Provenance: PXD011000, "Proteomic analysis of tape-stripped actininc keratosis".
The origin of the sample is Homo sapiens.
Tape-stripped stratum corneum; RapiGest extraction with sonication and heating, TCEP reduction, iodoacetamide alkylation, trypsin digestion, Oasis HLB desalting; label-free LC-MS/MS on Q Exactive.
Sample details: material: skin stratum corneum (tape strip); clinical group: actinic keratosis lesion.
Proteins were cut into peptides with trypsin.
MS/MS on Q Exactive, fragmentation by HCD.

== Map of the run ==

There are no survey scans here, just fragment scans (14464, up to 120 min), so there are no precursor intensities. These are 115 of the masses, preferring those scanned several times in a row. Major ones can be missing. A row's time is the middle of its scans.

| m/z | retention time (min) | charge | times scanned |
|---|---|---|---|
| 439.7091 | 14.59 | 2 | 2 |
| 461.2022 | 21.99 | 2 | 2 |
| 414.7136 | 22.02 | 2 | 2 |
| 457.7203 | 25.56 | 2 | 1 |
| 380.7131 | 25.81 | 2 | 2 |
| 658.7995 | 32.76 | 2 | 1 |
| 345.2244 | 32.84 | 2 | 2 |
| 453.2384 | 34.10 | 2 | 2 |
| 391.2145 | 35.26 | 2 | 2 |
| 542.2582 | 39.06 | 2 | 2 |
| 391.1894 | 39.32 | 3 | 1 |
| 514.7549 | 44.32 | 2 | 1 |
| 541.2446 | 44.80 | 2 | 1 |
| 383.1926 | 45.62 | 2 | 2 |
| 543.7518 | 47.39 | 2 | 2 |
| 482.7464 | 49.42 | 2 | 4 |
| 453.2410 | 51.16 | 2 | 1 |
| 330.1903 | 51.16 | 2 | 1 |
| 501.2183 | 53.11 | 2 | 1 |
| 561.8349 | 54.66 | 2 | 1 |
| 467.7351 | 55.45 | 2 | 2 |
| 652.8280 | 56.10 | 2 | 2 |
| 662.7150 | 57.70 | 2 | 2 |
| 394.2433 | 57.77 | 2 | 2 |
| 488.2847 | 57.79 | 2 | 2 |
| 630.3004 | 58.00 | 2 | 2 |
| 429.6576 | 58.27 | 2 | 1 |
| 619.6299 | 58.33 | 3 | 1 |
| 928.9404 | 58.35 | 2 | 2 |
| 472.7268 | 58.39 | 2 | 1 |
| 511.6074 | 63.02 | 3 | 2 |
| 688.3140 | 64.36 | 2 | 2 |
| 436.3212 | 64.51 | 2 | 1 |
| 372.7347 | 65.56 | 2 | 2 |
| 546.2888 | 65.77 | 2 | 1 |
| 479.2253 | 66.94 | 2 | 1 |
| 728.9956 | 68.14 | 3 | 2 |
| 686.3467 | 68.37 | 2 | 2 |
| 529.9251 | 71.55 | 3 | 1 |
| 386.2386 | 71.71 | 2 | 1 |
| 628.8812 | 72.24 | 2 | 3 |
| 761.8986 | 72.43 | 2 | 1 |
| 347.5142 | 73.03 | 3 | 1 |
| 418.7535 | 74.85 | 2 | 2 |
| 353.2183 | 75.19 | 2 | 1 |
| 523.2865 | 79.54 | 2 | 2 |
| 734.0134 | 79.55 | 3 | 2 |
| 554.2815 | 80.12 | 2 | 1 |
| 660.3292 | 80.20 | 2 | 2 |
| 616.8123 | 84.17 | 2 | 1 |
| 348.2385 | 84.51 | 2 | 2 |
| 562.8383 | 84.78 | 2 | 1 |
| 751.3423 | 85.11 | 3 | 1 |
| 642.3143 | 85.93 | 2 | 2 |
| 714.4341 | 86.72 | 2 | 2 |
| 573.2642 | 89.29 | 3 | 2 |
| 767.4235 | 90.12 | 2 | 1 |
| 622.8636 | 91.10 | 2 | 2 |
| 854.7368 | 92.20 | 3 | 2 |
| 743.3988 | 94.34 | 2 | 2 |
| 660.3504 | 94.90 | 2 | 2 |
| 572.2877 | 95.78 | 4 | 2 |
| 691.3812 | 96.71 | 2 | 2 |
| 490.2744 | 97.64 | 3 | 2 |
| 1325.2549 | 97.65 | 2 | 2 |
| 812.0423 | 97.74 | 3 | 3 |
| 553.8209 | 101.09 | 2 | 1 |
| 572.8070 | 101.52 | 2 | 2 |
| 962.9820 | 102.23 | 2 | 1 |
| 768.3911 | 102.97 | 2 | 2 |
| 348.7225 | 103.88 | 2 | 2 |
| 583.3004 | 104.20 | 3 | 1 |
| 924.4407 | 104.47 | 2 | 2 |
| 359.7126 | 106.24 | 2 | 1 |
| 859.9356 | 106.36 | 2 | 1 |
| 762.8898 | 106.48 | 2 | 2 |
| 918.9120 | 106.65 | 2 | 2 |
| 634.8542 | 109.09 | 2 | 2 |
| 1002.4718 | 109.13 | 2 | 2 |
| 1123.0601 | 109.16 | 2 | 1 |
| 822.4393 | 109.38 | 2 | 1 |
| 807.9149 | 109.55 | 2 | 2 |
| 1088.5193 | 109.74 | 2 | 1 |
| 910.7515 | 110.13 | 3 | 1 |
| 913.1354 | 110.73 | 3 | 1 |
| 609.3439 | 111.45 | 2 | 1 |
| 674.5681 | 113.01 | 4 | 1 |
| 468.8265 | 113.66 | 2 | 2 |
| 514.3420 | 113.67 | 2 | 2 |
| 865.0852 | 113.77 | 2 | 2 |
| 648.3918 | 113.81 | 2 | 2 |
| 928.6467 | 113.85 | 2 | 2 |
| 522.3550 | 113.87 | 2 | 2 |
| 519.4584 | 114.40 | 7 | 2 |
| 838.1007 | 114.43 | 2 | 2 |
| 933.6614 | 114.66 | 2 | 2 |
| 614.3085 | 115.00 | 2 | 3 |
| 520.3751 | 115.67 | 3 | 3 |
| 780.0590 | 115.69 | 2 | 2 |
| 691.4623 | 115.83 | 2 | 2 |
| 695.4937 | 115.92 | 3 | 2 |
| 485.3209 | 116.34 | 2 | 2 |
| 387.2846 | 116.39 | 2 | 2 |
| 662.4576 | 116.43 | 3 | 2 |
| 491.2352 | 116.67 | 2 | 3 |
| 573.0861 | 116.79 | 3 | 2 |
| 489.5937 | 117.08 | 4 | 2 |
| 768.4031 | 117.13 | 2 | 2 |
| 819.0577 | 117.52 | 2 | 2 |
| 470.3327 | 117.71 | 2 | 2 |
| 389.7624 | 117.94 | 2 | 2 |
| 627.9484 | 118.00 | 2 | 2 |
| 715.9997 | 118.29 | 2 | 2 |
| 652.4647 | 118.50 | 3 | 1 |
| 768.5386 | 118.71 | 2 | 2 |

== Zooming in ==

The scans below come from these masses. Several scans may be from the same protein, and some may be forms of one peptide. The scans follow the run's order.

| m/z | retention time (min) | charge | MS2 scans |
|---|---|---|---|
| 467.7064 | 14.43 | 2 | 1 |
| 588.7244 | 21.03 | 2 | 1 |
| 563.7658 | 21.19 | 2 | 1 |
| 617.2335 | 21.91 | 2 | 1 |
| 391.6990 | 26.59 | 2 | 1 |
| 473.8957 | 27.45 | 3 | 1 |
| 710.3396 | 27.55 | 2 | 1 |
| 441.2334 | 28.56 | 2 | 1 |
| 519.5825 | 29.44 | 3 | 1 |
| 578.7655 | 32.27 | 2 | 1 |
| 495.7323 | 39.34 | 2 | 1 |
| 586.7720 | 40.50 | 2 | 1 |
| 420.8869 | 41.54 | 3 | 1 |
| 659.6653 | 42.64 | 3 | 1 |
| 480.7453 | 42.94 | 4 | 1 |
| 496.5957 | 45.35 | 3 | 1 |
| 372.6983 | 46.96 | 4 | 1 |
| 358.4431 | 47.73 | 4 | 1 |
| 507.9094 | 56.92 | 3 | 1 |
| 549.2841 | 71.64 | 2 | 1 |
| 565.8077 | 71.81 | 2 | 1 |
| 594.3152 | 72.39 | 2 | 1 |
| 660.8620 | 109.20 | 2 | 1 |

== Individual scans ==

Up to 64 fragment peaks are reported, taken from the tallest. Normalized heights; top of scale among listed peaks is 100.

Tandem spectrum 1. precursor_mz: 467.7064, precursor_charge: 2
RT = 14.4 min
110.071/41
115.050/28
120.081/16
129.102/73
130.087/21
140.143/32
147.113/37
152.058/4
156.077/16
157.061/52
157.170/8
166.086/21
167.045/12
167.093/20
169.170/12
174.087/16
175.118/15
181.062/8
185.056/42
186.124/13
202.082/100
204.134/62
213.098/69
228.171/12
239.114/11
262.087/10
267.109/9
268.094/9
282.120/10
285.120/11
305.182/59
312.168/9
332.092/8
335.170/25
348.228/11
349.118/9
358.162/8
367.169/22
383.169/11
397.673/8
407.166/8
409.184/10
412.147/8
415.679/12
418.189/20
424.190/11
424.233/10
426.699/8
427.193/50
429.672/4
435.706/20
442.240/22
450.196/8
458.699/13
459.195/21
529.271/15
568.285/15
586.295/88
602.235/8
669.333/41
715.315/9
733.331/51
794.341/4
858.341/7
Fragment ions: y(1) at 147.113; y(2) at 204.134; y(3) at 305.182; y(4) at 442.240; y(5) at 529.271; y(6) at 586.295; y(7) at 733.331; y(7)^2 at 367.169; y(8)^2 at 424.190; b(2) at 202.082; b(3) at 349.118; y(1)-H2O at 129.102; y(1)-NH3 at 130.087; y(2)-H2O at 186.124; y(4)-H2O at 424.233; y(6)-H2O at 568.285; y(7)-CH4SO at 669.333; y(7)-H2O at 715.315; y(7)-CH4SO^2 at 335.170; y(7)-H2O^2 at 358.162; y(8)-NH3^2 at 415.679; b(2)-NH3 at 185.056; b(3)-CH4SO at 285.120; b(3)-NH3 at 332.092; a(2) at 174.087; p-CH4SO^2 at 435.706; p-H2O^2 at 458.699; p-NH3^2 at 459.195; internal HT at 239.114; internal NM[Oxidation] at 262.087; internal GSH at 282.120; internal GSHT at 383.169; H immonium at 110.071
Top hit: SNM[Oxidation]GSHTGK
Chance of being right: 0.99

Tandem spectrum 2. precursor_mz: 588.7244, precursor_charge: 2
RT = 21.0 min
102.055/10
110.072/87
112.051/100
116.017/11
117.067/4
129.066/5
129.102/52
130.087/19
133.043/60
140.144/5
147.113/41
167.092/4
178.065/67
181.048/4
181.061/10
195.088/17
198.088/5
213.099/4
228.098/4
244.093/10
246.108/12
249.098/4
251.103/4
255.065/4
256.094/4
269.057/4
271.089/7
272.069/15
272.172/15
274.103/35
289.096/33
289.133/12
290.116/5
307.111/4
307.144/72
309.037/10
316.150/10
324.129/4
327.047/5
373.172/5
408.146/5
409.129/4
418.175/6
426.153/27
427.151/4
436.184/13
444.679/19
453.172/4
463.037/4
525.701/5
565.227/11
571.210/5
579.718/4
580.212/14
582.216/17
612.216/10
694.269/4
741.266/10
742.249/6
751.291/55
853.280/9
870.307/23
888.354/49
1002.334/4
Fragment ions: y(1) at 147.113; y(2) at 307.144; y(3) at 436.184; y(4) at 565.227; y(5) at 694.269; y(6) at 751.291; y(7) at 888.354; y(7)^2 at 444.679; b(2) at 289.096; b(3) at 426.153; b(5) at 612.216; b(6) at 741.266; b(7) at 870.307; y(1)-H2O at 129.102; y(1)-NH3 at 130.087; y(2)-H2O at 289.133; y(2)-NH3 at 290.116; y(3)-H2O at 418.175; b(2)-H2O at 271.089; b(2)-NH3 at 272.069; b(3)-H2O at 408.146; b(3)-NH3 at 409.129; b(7)-NH3 at 853.280; b(7)-NH3^2 at 427.151; a(1) at 133.043; p-H2O^2 at 579.718; p-NH3^2 at 580.212; internal HG-CO at 167.092; internal HG at 195.088; internal HGE at 324.129; internal HGEE at 453.172; E immonium at 102.055; H immonium at 110.072
Top hit: C[Carbamidomethyl]QHGEEEC[Carbamidomethyl]K
Chance of being right: 0.99

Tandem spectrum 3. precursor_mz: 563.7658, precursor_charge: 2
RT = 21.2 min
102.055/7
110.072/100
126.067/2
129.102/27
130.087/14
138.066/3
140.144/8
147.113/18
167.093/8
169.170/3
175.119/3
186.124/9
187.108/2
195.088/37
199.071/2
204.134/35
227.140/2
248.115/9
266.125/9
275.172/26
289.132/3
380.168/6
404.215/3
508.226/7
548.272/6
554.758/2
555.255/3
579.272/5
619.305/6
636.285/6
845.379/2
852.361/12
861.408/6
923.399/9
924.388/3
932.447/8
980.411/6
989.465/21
Fragment ions: y(1) at 147.113; y(2) at 204.134; y(3) at 275.172; y(4) at 404.215; y(6) at 548.272; y(7) at 619.305; y(9) at 861.408; y(10) at 932.447; y(11) at 989.465; b(2) at 195.088; b(3) at 266.125; b(4) at 380.168; b(5) at 508.226; b(7) at 636.285; b(9) at 852.361; b(10) at 923.399; b(11) at 980.411; y(1)-H2O at 129.102; y(1)-NH3 at 130.087; y(2)-H2O at 186.124; y(2)-NH3 at 187.108; b(3)-H2O at 248.115; a(2) at 167.093; p-H2O^2 at 554.758; p-NH3^2 at 555.255; E immonium at 102.055; H immonium at 110.072
Top hit: HGANQAGSEAGK
Chance of being right: 0.99

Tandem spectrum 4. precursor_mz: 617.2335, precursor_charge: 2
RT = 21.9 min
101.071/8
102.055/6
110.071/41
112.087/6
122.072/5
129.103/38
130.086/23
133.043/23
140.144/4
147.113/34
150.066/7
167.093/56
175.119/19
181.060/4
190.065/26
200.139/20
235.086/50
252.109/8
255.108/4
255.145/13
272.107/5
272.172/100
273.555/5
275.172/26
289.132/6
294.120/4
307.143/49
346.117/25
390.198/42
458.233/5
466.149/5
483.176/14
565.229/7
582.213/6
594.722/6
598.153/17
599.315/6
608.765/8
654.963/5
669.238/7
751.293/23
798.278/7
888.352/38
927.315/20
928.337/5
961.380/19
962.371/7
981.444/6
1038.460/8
Compared with scan 2, the neutral mass is about 57.02 Da heavier. Shared peaks include scan 2's y(1), y(2), y(4), y(6) and y(7). Shifted by that mass: scan 2's b(2) to 346.117, b(3) to 483.176, b(5) to 669.238, b(6) to 798.278.
Fragment ions: y(1) at 147.113; y(2) at 307.143; y(4) at 565.229; y(6) at 751.293; y(7) at 888.352; b(2) at 346.117; b(3) at 483.176; b(5) at 669.238; b(6) at 798.278; y(1)-H2O at 129.103; y(1)-NH3 at 130.086; y(2)-H2O at 289.132; b(3)-NH3 at 466.149; a(1) at 190.065; Q immonium at 101.071; E immonium at 102.055; H immonium at 110.071; C(cam) immonium at 133.043
Top hit: [Carbamidomethyl]-C[Carbamidomethyl]QHGEEEC[Carbamidomethyl]K
Chance of being right: 0.65

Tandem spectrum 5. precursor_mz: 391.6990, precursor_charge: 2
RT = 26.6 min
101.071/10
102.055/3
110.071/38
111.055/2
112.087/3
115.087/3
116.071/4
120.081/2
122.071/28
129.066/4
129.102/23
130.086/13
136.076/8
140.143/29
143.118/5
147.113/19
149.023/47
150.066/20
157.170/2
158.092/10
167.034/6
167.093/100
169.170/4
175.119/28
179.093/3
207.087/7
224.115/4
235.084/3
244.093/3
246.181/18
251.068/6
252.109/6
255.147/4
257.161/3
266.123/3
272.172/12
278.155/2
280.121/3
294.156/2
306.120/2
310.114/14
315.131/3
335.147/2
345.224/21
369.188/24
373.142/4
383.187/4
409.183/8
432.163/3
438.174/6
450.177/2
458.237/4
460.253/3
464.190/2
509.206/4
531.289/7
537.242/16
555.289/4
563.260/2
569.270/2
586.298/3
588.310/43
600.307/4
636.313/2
Fragment ions: y(1) at 175.119; y(3) at 345.224; y(4) at 460.253; y(5) at 531.289; y(6) at 588.310; b(2) at 252.109; b(4) at 438.174; b(5) at 509.206; y(1)-NH3 at 158.092; y(2)-NH3 at 257.161; a(1) at 167.093; a(2) at 224.115; p-NH3^2 at 383.187; internal GA-CO at 101.071; internal GA at 129.066; internal GAD at 244.093; internal GADA at 315.131; H immonium at 110.071; R-NH3 immonium at 112.087
Top hit: [Carbamidomethyl]-HGADAVR
Chance of being right: 0.55
Runners-up: H[Carbamidomethyl]GADAVR, 0.35
The fragments leave the site open.

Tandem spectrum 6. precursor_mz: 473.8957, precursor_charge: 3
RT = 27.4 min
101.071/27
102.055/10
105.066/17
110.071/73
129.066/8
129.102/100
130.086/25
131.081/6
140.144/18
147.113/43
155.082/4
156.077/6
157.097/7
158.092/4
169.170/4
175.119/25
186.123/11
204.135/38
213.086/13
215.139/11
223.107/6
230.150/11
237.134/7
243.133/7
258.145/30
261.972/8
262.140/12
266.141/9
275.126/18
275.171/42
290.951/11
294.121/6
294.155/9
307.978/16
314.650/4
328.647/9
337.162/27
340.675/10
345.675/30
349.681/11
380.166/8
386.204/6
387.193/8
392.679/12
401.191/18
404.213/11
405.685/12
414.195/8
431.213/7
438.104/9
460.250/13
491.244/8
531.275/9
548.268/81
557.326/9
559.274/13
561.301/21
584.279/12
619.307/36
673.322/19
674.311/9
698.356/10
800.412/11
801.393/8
Against scan 3, the neutral mass is about 293.15 Da heavier. The peaks in common include scan 3's y(1), y(2), y(3), y(4), y(6) and y(7). Shifted by that mass: scan 3's b(3) to 559.274 (b(6) here), b(4) to 673.322 (b(7) here).
Fragment ions: y(1) at 147.113; y(2) at 204.135; y(3) at 275.171; y(4) at 404.213; y(5) at 491.244; y(6) at 548.268; y(7) at 619.307; b(2) at 157.097; b(3) at 294.155; b(4) at 431.213; b(6) at 559.274; b(7) at 673.322; b(7)^2 at 337.162; b(8)^2 at 401.191; y(1)-NH3 at 130.086; y(2)-H2O at 186.123; y(3)-NH3 at 258.145; y(4)-H2O at 386.204; b(7)-NH3^2 at 328.647; b(8)-NH3^2 at 392.679; a(2) at 129.102; a(6) at 531.275; internal GA at 129.066; internal VH at 237.134; internal HH at 275.126; internal HGAN at 380.166; Q immonium at 101.071; E immonium at 102.055; H immonium at 110.071
Top hit: GVHHGANQAGSEAGK
Chance of being right: 0.99

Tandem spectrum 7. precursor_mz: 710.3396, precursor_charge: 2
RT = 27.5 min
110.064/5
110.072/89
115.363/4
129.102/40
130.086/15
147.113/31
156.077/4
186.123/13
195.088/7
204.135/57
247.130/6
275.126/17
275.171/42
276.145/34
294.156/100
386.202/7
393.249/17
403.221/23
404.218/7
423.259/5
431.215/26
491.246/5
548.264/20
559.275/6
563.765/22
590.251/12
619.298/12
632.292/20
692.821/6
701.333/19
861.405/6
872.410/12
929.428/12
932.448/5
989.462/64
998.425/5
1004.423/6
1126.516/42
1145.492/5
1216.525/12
Same neutral mass as scan 6, at another charge and at about the same time. Recurring here: that scan's b(6), y(1), y(2), y(3), y(4), y(5), y(6) and y(7).
Fragment ions: y(1) at 147.113; y(2) at 204.135; y(3) at 275.171; y(4) at 404.218; y(5) at 491.246; y(6) at 548.264; y(7) at 619.298; y(9) at 861.405; y(10) at 932.448; y(11) at 989.462; y(12) at 1126.516; y(12)^2 at 563.765; y(13)^2 at 632.292; b(3) at 294.156; b(4) at 431.215; b(6) at 559.275; b(9) at 872.410; b(10) at 929.428; b(12) at 1145.492; b(13) at 1216.525; y(1)-NH3 at 130.086; y(2)-H2O at 186.123; y(4)-H2O at 386.202; b(3)-H2O at 276.145; a(2) at 129.102; a(4) at 403.221; p-H2O^2 at 701.333; internal HG at 195.088; internal HH-CO at 247.130; internal HH at 275.126; H immonium at 110.072
Top hit: GVHHGANQAGSEAGK
Chance of being right: 0.99

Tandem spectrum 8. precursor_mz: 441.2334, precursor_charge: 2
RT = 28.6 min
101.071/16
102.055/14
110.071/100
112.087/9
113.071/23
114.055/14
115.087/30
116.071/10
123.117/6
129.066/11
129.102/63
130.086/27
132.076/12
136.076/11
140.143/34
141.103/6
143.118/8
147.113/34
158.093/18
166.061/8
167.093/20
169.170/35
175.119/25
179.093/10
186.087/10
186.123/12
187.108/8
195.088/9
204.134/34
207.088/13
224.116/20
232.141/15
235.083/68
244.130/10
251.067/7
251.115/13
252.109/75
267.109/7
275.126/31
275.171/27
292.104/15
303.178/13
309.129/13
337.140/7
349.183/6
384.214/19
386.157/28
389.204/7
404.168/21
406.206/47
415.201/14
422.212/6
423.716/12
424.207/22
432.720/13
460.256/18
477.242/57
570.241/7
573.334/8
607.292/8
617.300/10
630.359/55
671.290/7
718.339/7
Fragment ions: y(1) at 147.113; y(2) at 204.134; y(3) at 275.171; y(5) at 460.256; y(6) at 573.334; y(7) at 630.359; y(8)^2 at 384.214; b(2) at 252.109; b(3) at 309.129; b(4) at 422.212; b(6) at 607.292; y(1)-H2O at 129.102; y(1)-NH3 at 130.086; y(2)-H2O at 186.123; y(2)-NH3 at 187.108; b(2)-NH3 at 235.083; b(3)-NH3 at 292.104; b(8)-NH3 at 718.339; a(2) at 224.116; p-NH3^2 at 432.720; internal AG at 129.066; internal GQ-CO at 158.093; internal HG-CO at 167.093; internal GQ at 186.087; internal HG at 195.088; Q immonium at 101.071; H immonium at 110.071
Top hit: NHGIGQAGK
Chance of being right: 0.99

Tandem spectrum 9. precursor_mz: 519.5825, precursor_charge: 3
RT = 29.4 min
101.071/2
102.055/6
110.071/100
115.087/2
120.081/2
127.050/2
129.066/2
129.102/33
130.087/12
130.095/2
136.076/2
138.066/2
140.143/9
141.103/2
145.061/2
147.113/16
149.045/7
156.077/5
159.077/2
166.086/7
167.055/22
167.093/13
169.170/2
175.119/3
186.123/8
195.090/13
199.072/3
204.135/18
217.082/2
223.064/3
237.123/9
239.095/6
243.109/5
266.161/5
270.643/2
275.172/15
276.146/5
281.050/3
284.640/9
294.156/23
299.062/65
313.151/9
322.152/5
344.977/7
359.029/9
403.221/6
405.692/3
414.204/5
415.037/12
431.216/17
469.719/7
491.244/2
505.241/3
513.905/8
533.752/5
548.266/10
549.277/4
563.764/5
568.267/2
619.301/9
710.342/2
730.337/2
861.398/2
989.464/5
Compared with scan 6, this peptide measures about 137.06 Da heavier. The peaks in common include that scan's y(1), y(2), y(3), y(5), y(6) and y(7). Moved by the same mass, divided by the ion's charge: that scan's b(2) to 294.156 (b(3) here), b(3) to 431.216 (b(4) here), b(4) to 568.267 (b(5) here), b(7)^2 to 405.692 (b(8)^2 here), b(8)^2 to 469.719 (b(9)^2 here).
Fragment ions: y(1) at 147.113; y(2) at 204.135; y(3) at 275.172; y(5) at 491.244; y(6) at 548.266; y(7) at 619.301; y(9) at 861.398; y(11) at 989.464; y(12)^2 at 563.764; y(15)^2 at 710.342; b(2) at 195.090; b(3) at 294.156; b(4) at 431.216; b(5) at 568.267; b(5)^2 at 284.640; b(6)^2 at 313.151; b(8)^2 at 405.692; b(9)^2 at 469.719; b(10)^2 at 505.241; b(11)^2 at 533.752; y(1)-H2O at 129.102; y(1)-NH3 at 130.087; y(2)-H2O at 186.123; y(5)-H2O^2 at 237.123; y(8)-NH3 at 730.337; b(3)-H2O at 276.146; a(2) at 167.093; a(3) at 266.161; a(4) at 403.221; p-NH3^3 at 513.905; internal GS-H2O at 127.050; internal GA at 129.066; internal GS at 145.061; internal SE-H2O at 199.072; internal SE at 217.082; internal NQ at 243.109; Q immonium at 101.071; E immonium at 102.055; H immonium at 110.071
Top hit: HGVHHGANQAGSEAGK
Chance of being right: 0.99

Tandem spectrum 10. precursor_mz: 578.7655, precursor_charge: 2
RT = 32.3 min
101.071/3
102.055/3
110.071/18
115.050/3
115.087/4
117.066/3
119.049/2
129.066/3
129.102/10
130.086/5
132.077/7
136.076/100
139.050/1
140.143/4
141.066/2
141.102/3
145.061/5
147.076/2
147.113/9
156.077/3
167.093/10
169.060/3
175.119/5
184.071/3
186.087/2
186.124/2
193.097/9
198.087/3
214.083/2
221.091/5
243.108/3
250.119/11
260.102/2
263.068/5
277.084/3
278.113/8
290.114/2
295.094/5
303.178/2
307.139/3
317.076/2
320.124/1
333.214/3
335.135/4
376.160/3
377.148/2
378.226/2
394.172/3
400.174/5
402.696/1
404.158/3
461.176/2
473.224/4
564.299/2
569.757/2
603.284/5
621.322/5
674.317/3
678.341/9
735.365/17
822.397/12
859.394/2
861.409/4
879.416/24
Fragment ions: y(1) at 147.113; y(3) at 333.214; y(6) at 564.299; y(7) at 621.322; y(8) at 678.341; y(9) at 735.365; y(10) at 822.397; y(11) at 879.416; b(2) at 115.050; b(3) at 278.113; b(4) at 335.135; y(1)-H2O at 129.102; y(1)-NH3 at 130.086; y(10)-H2O^2 at 402.696; y(11)-H2O at 861.409; b(3)-H2O at 260.102; b(5)-H2O at 404.158; b(6)-H2O at 461.176; a(3) at 250.119; a(4) at 307.139; p-H2O^2 at 569.757; internal GS-CO at 117.066; internal GS at 145.061; internal GY-CO at 193.097; internal GY at 221.091; Y immonium at 136.076
Top hit: GGYGSGGGGSSSVK
Chance of being right: 0.99

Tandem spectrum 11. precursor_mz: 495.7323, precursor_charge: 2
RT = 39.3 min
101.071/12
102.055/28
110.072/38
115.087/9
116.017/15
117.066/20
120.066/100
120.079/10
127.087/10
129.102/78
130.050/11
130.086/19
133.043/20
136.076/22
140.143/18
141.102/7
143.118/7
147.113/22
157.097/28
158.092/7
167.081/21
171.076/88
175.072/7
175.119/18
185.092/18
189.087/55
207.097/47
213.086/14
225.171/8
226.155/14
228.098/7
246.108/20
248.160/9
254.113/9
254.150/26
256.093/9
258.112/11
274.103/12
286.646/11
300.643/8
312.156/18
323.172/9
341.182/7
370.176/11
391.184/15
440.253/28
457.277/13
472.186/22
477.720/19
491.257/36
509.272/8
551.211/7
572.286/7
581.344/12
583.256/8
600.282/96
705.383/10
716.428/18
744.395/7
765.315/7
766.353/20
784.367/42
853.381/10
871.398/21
Fragment ions: y(1) at 120.066; y(2) at 207.097; y(4) at 391.184; y(5) at 551.211; y(7) at 765.315; b(2) at 226.155; b(3) at 341.182; b(4) at 440.253; b(5) at 600.282; b(5)^2 at 300.643; b(7) at 784.367; b(8) at 871.398; y(1)-H2O at 102.055; y(2)-H2O at 189.087; b(3)-H2O at 323.172; b(5)-NH3 at 583.256; b(7)-H2O at 766.353; b(8)-H2O at 853.381; a(5) at 572.286; internal PDV at 312.156; internal PDVC[Carbamidomethyl] at 472.186; C(cam) immonium at 133.043
Top hit: KPDVC[Carbamidomethyl]PSST
Chance of being right: 0.99

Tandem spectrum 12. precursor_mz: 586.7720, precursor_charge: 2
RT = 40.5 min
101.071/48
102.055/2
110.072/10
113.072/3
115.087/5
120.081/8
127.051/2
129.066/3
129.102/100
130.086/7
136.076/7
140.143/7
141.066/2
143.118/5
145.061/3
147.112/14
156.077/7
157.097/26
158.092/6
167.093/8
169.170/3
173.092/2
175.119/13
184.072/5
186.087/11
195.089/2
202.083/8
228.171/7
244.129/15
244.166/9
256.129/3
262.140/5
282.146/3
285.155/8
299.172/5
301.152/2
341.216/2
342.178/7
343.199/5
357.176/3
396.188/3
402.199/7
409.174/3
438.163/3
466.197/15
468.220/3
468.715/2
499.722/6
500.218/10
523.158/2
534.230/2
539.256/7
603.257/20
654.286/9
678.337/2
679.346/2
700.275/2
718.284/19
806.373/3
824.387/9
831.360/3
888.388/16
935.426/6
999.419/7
Fragment ions: y(1) at 147.112; y(2) at 262.140; y(3) at 409.174; y(4) at 466.197; y(5) at 603.257; y(6) at 718.284; y(7) at 831.360; y(8) at 888.388; b(2) at 157.097; b(3) at 285.155; b(4) at 342.178; y(1)-NH3 at 130.086; y(2)-H2O at 244.129; y(4)-CH4SO at 402.199; y(5)-CH4SO at 539.256; y(6)-CH4SO at 654.286; y(6)-H2O at 700.275; y(8)-CH4SO at 824.387; y(9)-NH3 at 999.419; y(9)-H2O^2 at 499.722; y(9)-NH3^2 at 500.218; a(2) at 129.102; internal QG-CO at 158.092; internal HG-CO at 167.093; internal QG at 186.087; internal HG at 195.089; internal QGL at 299.172; Q immonium at 101.071; H immonium at 110.072
Top hit: GVQGLN[Deamidated]HGM[Oxidation]DK
Chance of being right: 0.99

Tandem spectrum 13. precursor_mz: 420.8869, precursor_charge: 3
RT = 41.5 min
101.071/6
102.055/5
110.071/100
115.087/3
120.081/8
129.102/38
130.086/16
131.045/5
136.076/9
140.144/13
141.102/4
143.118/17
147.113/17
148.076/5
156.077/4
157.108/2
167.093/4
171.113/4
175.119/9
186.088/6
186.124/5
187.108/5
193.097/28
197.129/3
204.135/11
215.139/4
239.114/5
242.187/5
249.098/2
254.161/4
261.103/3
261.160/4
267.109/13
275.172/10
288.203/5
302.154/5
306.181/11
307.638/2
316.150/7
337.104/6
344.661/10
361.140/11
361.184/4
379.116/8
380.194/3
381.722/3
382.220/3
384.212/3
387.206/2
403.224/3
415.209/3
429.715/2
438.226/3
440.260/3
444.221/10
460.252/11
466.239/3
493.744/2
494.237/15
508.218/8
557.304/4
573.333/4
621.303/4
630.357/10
Relative to scan 8, the neutral mass is about 379.19 Da heavier. Recurring here: scan 8's y(1), y(2), y(3), y(5), y(6), y(7) and y(8)^2.
Fragment ions: y(1) at 147.113; y(2) at 204.135; y(3) at 275.172; y(5) at 460.252; y(6) at 573.333; y(7) at 630.357; y(8)^2 at 384.212; b(2) at 267.109; b(3) at 380.194; b(4) at 494.237; b(5)^2 at 316.150; b(6)^2 at 344.661; b(8)^2 at 429.715; b(9)^2 at 493.744; y(1)-H2O at 129.102; y(1)-NH3 at 130.086; y(2)-H2O at 186.124; y(2)-NH3 at 187.108; b(2)-H2O at 249.098; b(5)-NH3^2 at 307.638; a(2) at 239.114; a(4) at 466.239; p-NH3^3 at 415.209; internal GI-CO at 143.118; internal GI at 171.113; internal GQ at 186.088; Q immonium at 101.071; E immonium at 102.055; H immonium at 110.071
Top hit: HEINHGIGQAGK
Chance of being right: 0.99

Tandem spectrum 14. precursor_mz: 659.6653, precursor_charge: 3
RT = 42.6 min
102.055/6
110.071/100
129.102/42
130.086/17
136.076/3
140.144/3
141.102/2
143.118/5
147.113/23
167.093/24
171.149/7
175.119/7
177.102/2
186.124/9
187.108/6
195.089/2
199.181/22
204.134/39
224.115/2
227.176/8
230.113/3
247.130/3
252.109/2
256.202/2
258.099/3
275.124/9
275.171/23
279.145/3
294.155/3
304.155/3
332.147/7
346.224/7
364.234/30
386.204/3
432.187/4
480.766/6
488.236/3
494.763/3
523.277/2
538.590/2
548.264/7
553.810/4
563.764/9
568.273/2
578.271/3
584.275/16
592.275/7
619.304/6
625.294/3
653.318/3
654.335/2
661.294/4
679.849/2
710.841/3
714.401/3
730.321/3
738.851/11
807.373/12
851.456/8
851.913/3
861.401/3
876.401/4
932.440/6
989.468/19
Fragment ions: y(1) at 147.113; y(2) at 204.134; y(3) at 275.171; y(6) at 548.264; y(7) at 619.304; y(9) at 861.401; y(10) at 932.440; y(11) at 989.468; y(12)^2 at 563.764; y(16)^2 at 807.373; y(16)^3 at 538.590; y(17)^3 at 584.275; b(2) at 227.176; b(3) at 364.234; b(6) at 714.401; b(7) at 851.456; b(8)^2 at 494.763; b(9)^2 at 523.277; b(12)^2 at 679.849; b(16)^2 at 851.913; y(1)-H2O at 129.102; y(1)-NH3 at 130.086; y(2)-H2O at 186.124; y(2)-NH3 at 187.108; y(4)-H2O at 386.204; b(3)-H2O at 346.224; a(2) at 199.181; internal HG-CO at 167.093; internal HG at 195.089; internal H[Carbamidomethyl]G-CO at 224.115; internal HH-CO at 247.130; internal H[Carbamidomethyl]G at 252.109; internal HH at 275.124; internal GVH at 294.155; internal HH[Carbamidomethyl] at 332.147; internal HH[Carbamidomethyl]GV at 488.236; E immonium at 102.055; H immonium at 110.071
Top hit: LIHH[Carbamidomethyl]GVHHGANQAGSEAGK
Chance of being right: 0.40
Runners-up: LIHHGVH[Carbamidomethyl]HGANQAGSEAGK, 0.25; LIHHGVHH[Carbamidomethyl]GANQAGSEAGK, 0.05
The fragments leave the site open.

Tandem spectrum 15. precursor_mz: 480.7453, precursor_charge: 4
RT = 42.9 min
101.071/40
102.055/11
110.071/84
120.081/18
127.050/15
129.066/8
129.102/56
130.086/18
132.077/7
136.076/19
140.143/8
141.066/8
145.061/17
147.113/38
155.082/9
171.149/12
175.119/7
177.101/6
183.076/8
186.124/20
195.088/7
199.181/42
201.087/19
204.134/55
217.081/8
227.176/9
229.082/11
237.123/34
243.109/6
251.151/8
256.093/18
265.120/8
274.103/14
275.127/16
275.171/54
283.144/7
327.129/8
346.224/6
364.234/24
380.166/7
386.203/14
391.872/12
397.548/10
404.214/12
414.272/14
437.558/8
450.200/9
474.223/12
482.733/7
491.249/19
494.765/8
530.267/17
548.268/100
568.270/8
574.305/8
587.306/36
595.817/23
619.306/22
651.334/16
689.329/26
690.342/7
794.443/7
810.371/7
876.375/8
Compared with scan 9, the neutral mass is about 363.23 Da heavier. Recurring here: that scan's y(1), y(2), y(3), y(5), y(6) and y(7). Shifted by that mass, divided by the ion's charge: scan 9's b(4) to 794.443 (b(7) here), b(6)^2 to 494.765 (b(9)^2 here), b(8)^2 to 587.306 (b(11)^2 here), b(9)^2 to 651.334 (b(12)^2 here).
Fragment ions: y(1) at 147.113; y(2) at 204.134; y(3) at 275.171; y(4) at 404.214; y(5) at 491.249; y(6) at 548.268; y(7) at 619.306; b(2) at 227.176; b(3) at 364.234; b(4)^2 at 251.151; b(7) at 794.443; b(9)^2 at 494.765; b(11)^2 at 587.306; b(11)^3 at 391.872; b(12)^2 at 651.334; y(1)-H2O at 129.102; y(1)-NH3 at 130.086; y(2)-H2O at 186.124; y(4)-H2O at 386.203; y(5)-NH3 at 474.223; y(5)-H2O^2 at 237.123; b(3)-H2O at 346.224; a(2) at 199.181; internal GS-H2O at 127.050; internal GA at 129.066; internal GS at 145.061; internal EA-H2O at 183.076; internal HG at 195.088; internal EA at 201.087; internal SE at 217.081; internal NQ at 243.109; internal GSE-H2O at 256.093; internal GSE at 274.103; internal HH at 275.127; internal HGAN at 380.166; Q immonium at 101.071; E immonium at 102.055; H immonium at 110.071
Top hit: LIHHGVHHGANQAGSEAGK
Chance of being right: 0.99

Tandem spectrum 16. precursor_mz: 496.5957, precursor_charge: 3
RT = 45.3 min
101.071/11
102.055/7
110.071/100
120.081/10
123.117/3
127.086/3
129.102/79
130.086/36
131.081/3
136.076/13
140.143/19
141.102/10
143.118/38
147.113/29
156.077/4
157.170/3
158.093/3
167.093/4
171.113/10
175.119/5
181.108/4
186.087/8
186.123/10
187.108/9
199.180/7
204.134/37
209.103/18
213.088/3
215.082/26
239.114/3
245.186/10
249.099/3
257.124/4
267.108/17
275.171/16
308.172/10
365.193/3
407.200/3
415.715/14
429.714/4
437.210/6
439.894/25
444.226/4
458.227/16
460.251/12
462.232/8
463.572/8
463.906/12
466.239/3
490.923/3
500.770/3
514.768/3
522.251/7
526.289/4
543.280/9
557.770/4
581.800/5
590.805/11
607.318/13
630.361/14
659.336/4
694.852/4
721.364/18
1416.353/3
Fragment ions: none made
Top hit: unidentified

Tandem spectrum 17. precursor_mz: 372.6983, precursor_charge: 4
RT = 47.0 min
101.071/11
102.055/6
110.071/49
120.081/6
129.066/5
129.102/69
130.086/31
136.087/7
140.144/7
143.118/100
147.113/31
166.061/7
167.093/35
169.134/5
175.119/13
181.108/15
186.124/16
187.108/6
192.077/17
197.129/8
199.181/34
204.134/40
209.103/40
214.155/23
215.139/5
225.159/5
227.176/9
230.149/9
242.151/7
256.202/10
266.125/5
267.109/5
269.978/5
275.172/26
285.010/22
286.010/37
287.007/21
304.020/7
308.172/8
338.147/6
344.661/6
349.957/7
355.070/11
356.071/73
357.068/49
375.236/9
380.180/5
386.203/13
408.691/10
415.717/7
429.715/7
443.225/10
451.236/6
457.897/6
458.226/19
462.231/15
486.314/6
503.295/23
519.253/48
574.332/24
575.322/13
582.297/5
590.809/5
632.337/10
Fragment ions: y(1) at 147.113; y(2) at 204.134; y(3) at 275.172; y(11)^2 at 590.809; b(3) at 308.172; b(7)^2 at 429.715; b(8)^2 at 458.226; y(1)-H2O at 129.102; y(1)-NH3 at 130.086; y(2)-H2O at 186.124; y(2)-NH3 at 187.108; y(4)-NH3 at 386.203; y(5)-NH3 at 443.225; y(11)-NH3^2 at 582.297; a(2) at 143.118; internal AHE at 338.147; Q immonium at 101.071; E immonium at 102.055; H immonium at 110.071
Top hit: VAHEINH[Carbamidomethyl]GIGQAGK
Chance of being right: 0.30
Runners-up: VAHE[Carbamidomethyl]INHGIGQAGK, 0.05
The fragments leave the site open.

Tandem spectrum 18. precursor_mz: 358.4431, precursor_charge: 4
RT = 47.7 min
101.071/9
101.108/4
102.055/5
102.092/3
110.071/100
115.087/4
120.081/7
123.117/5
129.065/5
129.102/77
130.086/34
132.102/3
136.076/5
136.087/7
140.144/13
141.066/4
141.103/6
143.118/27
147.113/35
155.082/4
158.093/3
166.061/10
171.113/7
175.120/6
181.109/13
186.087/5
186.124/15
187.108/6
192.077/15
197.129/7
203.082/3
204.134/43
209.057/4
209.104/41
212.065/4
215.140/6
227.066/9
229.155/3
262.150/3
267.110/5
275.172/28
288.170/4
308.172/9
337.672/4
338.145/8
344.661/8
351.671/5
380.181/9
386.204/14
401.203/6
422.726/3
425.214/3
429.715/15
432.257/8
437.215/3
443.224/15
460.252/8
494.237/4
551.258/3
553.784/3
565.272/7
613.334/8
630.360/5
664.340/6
Compared with scan 13, the neutral mass is about 170.10 Da heavier. The peaks in common include scan 13's y(1), y(2), y(3), y(5) and y(7). Moved by the same mass, divided by the ion's charge: scan 13's b(2) to 437.215 (b(4) here), b(4) to 664.340 (b(6) here), b(5)^2 to 401.203 (b(7)^2 here), b(6)^2 to 429.715 (b(8)^2 here).
Fragment ions: y(1) at 147.113; y(2) at 204.134; y(3) at 275.172; y(5) at 460.252; y(7) at 630.360; b(2) at 171.113; b(3) at 308.172; b(4) at 437.215; b(6) at 664.340; b(7)^2 at 401.203; b(8)^2 at 429.715; b(11)^3 at 386.204; y(1)-H2O at 129.102; y(1)-NH3 at 130.086; y(2)-H2O at 186.124; y(2)-NH3 at 187.108; y(5)-NH3 at 443.224; y(7)-NH3 at 613.334; y(11)-NH3^2 at 553.784; a(2) at 143.118; internal AG at 129.065; internal GQ-CO at 158.093; internal AH-CO at 181.109; internal GQ at 186.087; internal AH at 209.104; internal HE at 267.110; internal AHE at 338.145; internal HEIN at 494.237; Q immonium at 101.071; K immonium at 101.108; E immonium at 102.055; H immonium at 110.071
Top hit: VAHEINHGIGQAGK
Chance of being right: 0.99

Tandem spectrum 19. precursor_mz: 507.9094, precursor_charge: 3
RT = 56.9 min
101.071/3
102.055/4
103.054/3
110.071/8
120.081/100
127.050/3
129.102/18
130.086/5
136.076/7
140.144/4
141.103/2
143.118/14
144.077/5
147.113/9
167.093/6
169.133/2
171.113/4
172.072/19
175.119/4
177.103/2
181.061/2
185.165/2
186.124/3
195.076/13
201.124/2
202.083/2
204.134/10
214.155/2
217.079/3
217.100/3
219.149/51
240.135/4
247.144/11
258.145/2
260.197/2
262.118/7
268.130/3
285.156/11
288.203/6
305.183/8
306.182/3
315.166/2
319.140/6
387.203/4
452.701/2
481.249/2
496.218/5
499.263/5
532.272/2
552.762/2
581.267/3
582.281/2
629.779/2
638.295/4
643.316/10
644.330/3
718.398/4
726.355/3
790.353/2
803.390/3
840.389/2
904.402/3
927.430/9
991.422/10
Against scan 1, the neutral mass is about 587.31 Da heavier. Recurring here: scan 1's y(1), y(2) and y(3).
Fragment ions: y(1) at 147.113; y(2) at 204.134; y(3) at 305.183; y(4) at 499.263; y(6) at 643.316; y(7) at 790.353; y(8) at 904.402; y(8)^2 at 452.701; y(9) at 991.422; y(9)^2 at 496.218; y(10)^2 at 552.762; y(11)^2 at 581.267; y(12)^2 at 638.295; b(2) at 247.144; y(1)-H2O at 129.102; y(1)-NH3 at 130.086; y(2)-H2O at 186.124; y(4)-H2O at 481.249; y(7)-CH4SO at 726.355; y(9)-CH4SO at 927.430; y(12)-NH3^2 at 629.779; a(2) at 219.149; internal GL-CO at 143.118; internal NG-CO at 144.077; internal GL at 171.113; internal NG at 172.072; internal LS at 201.124; internal SN at 202.083; internal GLS-H2O at 240.135; internal GLS at 258.145; internal FN at 262.118; internal NGL at 285.156; internal LSN at 315.166; internal FNG at 319.140; H immonium at 110.071; F immonium at 120.081
Top hit: VFNGLSNM[Oxidation]GSH[Carbamidomethyl]TGK
Chance of being right: 0.90

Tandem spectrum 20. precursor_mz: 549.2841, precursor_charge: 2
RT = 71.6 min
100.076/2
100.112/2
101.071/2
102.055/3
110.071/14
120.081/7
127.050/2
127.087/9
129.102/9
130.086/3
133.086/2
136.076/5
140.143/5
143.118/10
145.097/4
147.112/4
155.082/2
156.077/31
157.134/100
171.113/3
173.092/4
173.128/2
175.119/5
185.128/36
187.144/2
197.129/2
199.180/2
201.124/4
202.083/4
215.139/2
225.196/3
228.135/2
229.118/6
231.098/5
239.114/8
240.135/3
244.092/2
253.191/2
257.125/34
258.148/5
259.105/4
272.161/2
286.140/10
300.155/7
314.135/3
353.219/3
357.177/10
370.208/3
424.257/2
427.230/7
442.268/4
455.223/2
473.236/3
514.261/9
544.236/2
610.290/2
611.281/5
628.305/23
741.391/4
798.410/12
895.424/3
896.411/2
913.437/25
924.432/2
Fragment ions: y(1) at 156.077; y(2) at 257.125; y(3) at 370.208; y(4) at 427.230; y(5) at 514.261; y(6) at 628.305; y(7) at 741.391; y(8) at 798.410; y(9) at 913.437; b(2) at 185.128; b(3) at 300.155; b(4) at 357.177; y(2)-H2O at 239.114; y(6)-H2O at 610.290; y(6)-NH3 at 611.281; y(9)-H2O at 895.424; y(9)-NH3 at 896.411; a(2) at 157.134; a(3) at 272.161; internal GI-CO at 143.118; internal GI at 171.113; internal IT-CO at 187.144; internal IT-H2O at 197.129; internal LD-CO at 201.124; internal NS at 202.083; internal IT at 215.139; internal IN at 228.135; internal LD at 229.118; internal NSG at 259.105; internal LDG at 286.140; H immonium at 110.071
Top hit: ALDGINSGITH
Chance of being right: 0.99

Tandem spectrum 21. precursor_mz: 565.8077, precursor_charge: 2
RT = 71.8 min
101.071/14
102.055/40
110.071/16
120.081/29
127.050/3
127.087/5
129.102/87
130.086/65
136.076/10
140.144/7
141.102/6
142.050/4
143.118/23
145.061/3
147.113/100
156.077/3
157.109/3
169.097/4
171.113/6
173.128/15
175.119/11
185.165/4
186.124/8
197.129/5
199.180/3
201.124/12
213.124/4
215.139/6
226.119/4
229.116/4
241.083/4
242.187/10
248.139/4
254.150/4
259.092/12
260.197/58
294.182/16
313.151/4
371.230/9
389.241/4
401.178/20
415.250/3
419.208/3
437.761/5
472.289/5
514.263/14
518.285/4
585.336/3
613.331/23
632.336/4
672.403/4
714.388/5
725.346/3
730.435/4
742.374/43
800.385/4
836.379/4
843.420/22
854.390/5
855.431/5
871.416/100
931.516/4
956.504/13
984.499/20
Fragment ions: y(1) at 147.113; y(2) at 260.197; y(3) at 389.241; y(4) at 518.285; y(6) at 730.435; b(3) at 401.178; b(4) at 514.263; b(5) at 613.331; b(6) at 742.374; b(7) at 871.416; b(8) at 984.499; y(1)-H2O at 129.102; y(1)-NH3 at 130.086; y(2)-H2O at 242.187; y(3)-H2O at 371.230; b(6)-NH3 at 725.346; b(7)-NH3 at 854.390; a(5) at 585.336; a(7) at 843.420; a(8) at 956.504; internal DL-CO at 201.124; internal DL at 229.116; internal EE-H2O at 241.083; internal EE at 259.092; E immonium at 102.055
Top hit: REDLVEEIK
Chance of being right: 0.99

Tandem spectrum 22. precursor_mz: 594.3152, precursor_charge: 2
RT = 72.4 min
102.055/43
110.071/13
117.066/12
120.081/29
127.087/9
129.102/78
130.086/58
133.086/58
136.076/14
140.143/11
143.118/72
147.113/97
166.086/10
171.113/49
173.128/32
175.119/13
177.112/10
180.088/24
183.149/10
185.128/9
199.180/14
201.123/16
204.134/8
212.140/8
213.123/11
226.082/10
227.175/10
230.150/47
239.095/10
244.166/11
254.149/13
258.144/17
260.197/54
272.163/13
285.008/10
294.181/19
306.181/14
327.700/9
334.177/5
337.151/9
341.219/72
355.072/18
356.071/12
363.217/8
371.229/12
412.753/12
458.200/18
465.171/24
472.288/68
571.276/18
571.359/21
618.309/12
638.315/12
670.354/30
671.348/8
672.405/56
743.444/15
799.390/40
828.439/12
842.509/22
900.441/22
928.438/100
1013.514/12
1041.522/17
Fragment ions: y(1) at 147.113; y(2) at 260.197; b(3) at 458.200; b(5) at 670.354; b(6) at 799.390; b(7) at 928.438; b(8) at 1041.522; y(1)-H2O at 129.102; y(1)-NH3 at 130.086; y(3)-H2O at 371.229; y(7)-NH3 at 828.439; y(8)-H2O at 1013.514; a(7) at 900.441; E immonium at 102.055
Top hit: RE[Carbamidomethyl]DLVEEIK
Chance of being right: 0.45
Runners-up: RED[Carbamidomethyl]LVEEIK, 0.10; [Carbamidomethyl]-REDLVEEIK, 0.10
The fragments leave the site open.

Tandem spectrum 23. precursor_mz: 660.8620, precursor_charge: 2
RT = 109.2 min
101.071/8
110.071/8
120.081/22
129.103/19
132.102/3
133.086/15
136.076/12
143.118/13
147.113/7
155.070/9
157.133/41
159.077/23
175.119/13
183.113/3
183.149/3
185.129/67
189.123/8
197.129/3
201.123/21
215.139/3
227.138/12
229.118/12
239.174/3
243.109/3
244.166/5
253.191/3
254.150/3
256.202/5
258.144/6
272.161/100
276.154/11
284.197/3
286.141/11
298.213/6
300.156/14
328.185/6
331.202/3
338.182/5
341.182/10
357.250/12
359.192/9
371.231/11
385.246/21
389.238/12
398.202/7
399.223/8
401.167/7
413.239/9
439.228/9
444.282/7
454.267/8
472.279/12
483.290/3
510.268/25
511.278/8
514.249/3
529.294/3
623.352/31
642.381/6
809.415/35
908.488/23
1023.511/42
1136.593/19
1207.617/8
Fragment ions: y(1) at 175.119; y(2) at 338.182; y(3) at 439.228; y(4) at 510.268; y(5) at 623.352; y(6) at 809.415; y(7) at 908.488; y(8) at 1023.511; y(9) at 1136.593; b(2) at 185.129; b(3) at 298.213; b(4) at 413.239; a(2) at 157.133; a(4) at 385.246; internal LD-CO at 201.123; internal LD at 229.118; internal VE[Carbamidomethyl]-CO at 258.144; internal E[Carbamidomethyl]I-CO at 272.161; internal VE[Carbamidomethyl] at 286.141; internal E[Carbamidomethyl]I at 300.156; internal LDV at 328.185; internal VE[Carbamidomethyl]I at 399.223; internal DVE[Carbamidomethyl] at 401.167; internal LDVE[Carbamidomethyl] at 514.249; Y immonium at 136.076
Top hit: LALDVE[Carbamidomethyl]IATYR
Chance of being right: 0.75

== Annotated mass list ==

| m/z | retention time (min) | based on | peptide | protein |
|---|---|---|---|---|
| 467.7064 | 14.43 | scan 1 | SNM[Oxidation]GSHTGK | SBSN |
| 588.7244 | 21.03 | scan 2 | C[Carbamidomethyl]QHGEEEC[Carbamidomethyl]K | IFI30 |
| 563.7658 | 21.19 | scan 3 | HGANQAGSEAGK | SBSN |
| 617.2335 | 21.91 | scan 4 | [Carbamidomethyl]-C[Carbamidomethyl]QHGEEEC[Carbamidomethyl]K (uncertain) | IFI30, if the peptide is right |
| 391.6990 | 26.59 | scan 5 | [Carbamidomethyl]-HGADAVR (site uncertain) | DMKN |
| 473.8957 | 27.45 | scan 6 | GVHHGANQAGSEAGK | SBSN |
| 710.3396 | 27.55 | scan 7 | GVHHGANQAGSEAGK | SBSN |
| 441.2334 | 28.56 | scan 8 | NHGIGQAGK | SBSN |
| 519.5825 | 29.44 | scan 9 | HGVHHGANQAGSEAGK | SBSN |
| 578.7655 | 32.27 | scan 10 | GGYGSGGGGSSSVK | KRT2 (or a close relative) |
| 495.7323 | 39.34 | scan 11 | KPDVC[Carbamidomethyl]PSST | IFI30 |
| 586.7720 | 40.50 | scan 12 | GVQGLN[Deamidated]HGM[Oxidation]DK | SBSN |
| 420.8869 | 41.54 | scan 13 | HEINHGIGQAGK | SBSN |
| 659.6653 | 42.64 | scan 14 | LIHH[Carbamidomethyl]GVHHGANQAGSEAGK (only a guess) | SBSN, if the peptide is right |
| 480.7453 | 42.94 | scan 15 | LIHHGVHHGANQAGSEAGK | SBSN |
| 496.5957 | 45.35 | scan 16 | unknown | - |
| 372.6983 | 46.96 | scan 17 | VAHEINH[Carbamidomethyl]GIGQAGK (only a guess) | SBSN, if the peptide is right |
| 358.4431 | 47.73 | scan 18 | VAHEINHGIGQAGK | SBSN |
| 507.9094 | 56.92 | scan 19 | VFNGLSNM[Oxidation]GSH[Carbamidomethyl]TGK | SBSN |
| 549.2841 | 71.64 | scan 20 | ALDGINSGITH | SBSN |
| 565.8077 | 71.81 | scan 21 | REDLVEEIK | HARS1 |
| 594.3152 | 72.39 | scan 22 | RE[Carbamidomethyl]DLVEEIK (only a guess) | HARS1, if the peptide is right |
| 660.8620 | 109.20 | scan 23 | LALDVE[Carbamidomethyl]IATYR (uncertain) | KRT2 (or a close relative), if the peptide is right |

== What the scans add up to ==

- Scans 1, 3, 6, 7, 8, 9, 12, 13, 15, 18, 19 and 20: 11 peptides of Suprabasin (SBSN, Q6UWP8). These scans cover residues 50-60, 68-81, 86-110 and 133-151 of its 590 residues. Scans 14 and 17 may belong here too.
- Scans 2 and 11: 2 peptides of Gamma-interferon-inducible lysosomal thiol reductase (IFI30, P13284). These scans cover residues 117-125 and 233-241 of its 250 residues. Scan 4 may belong here too.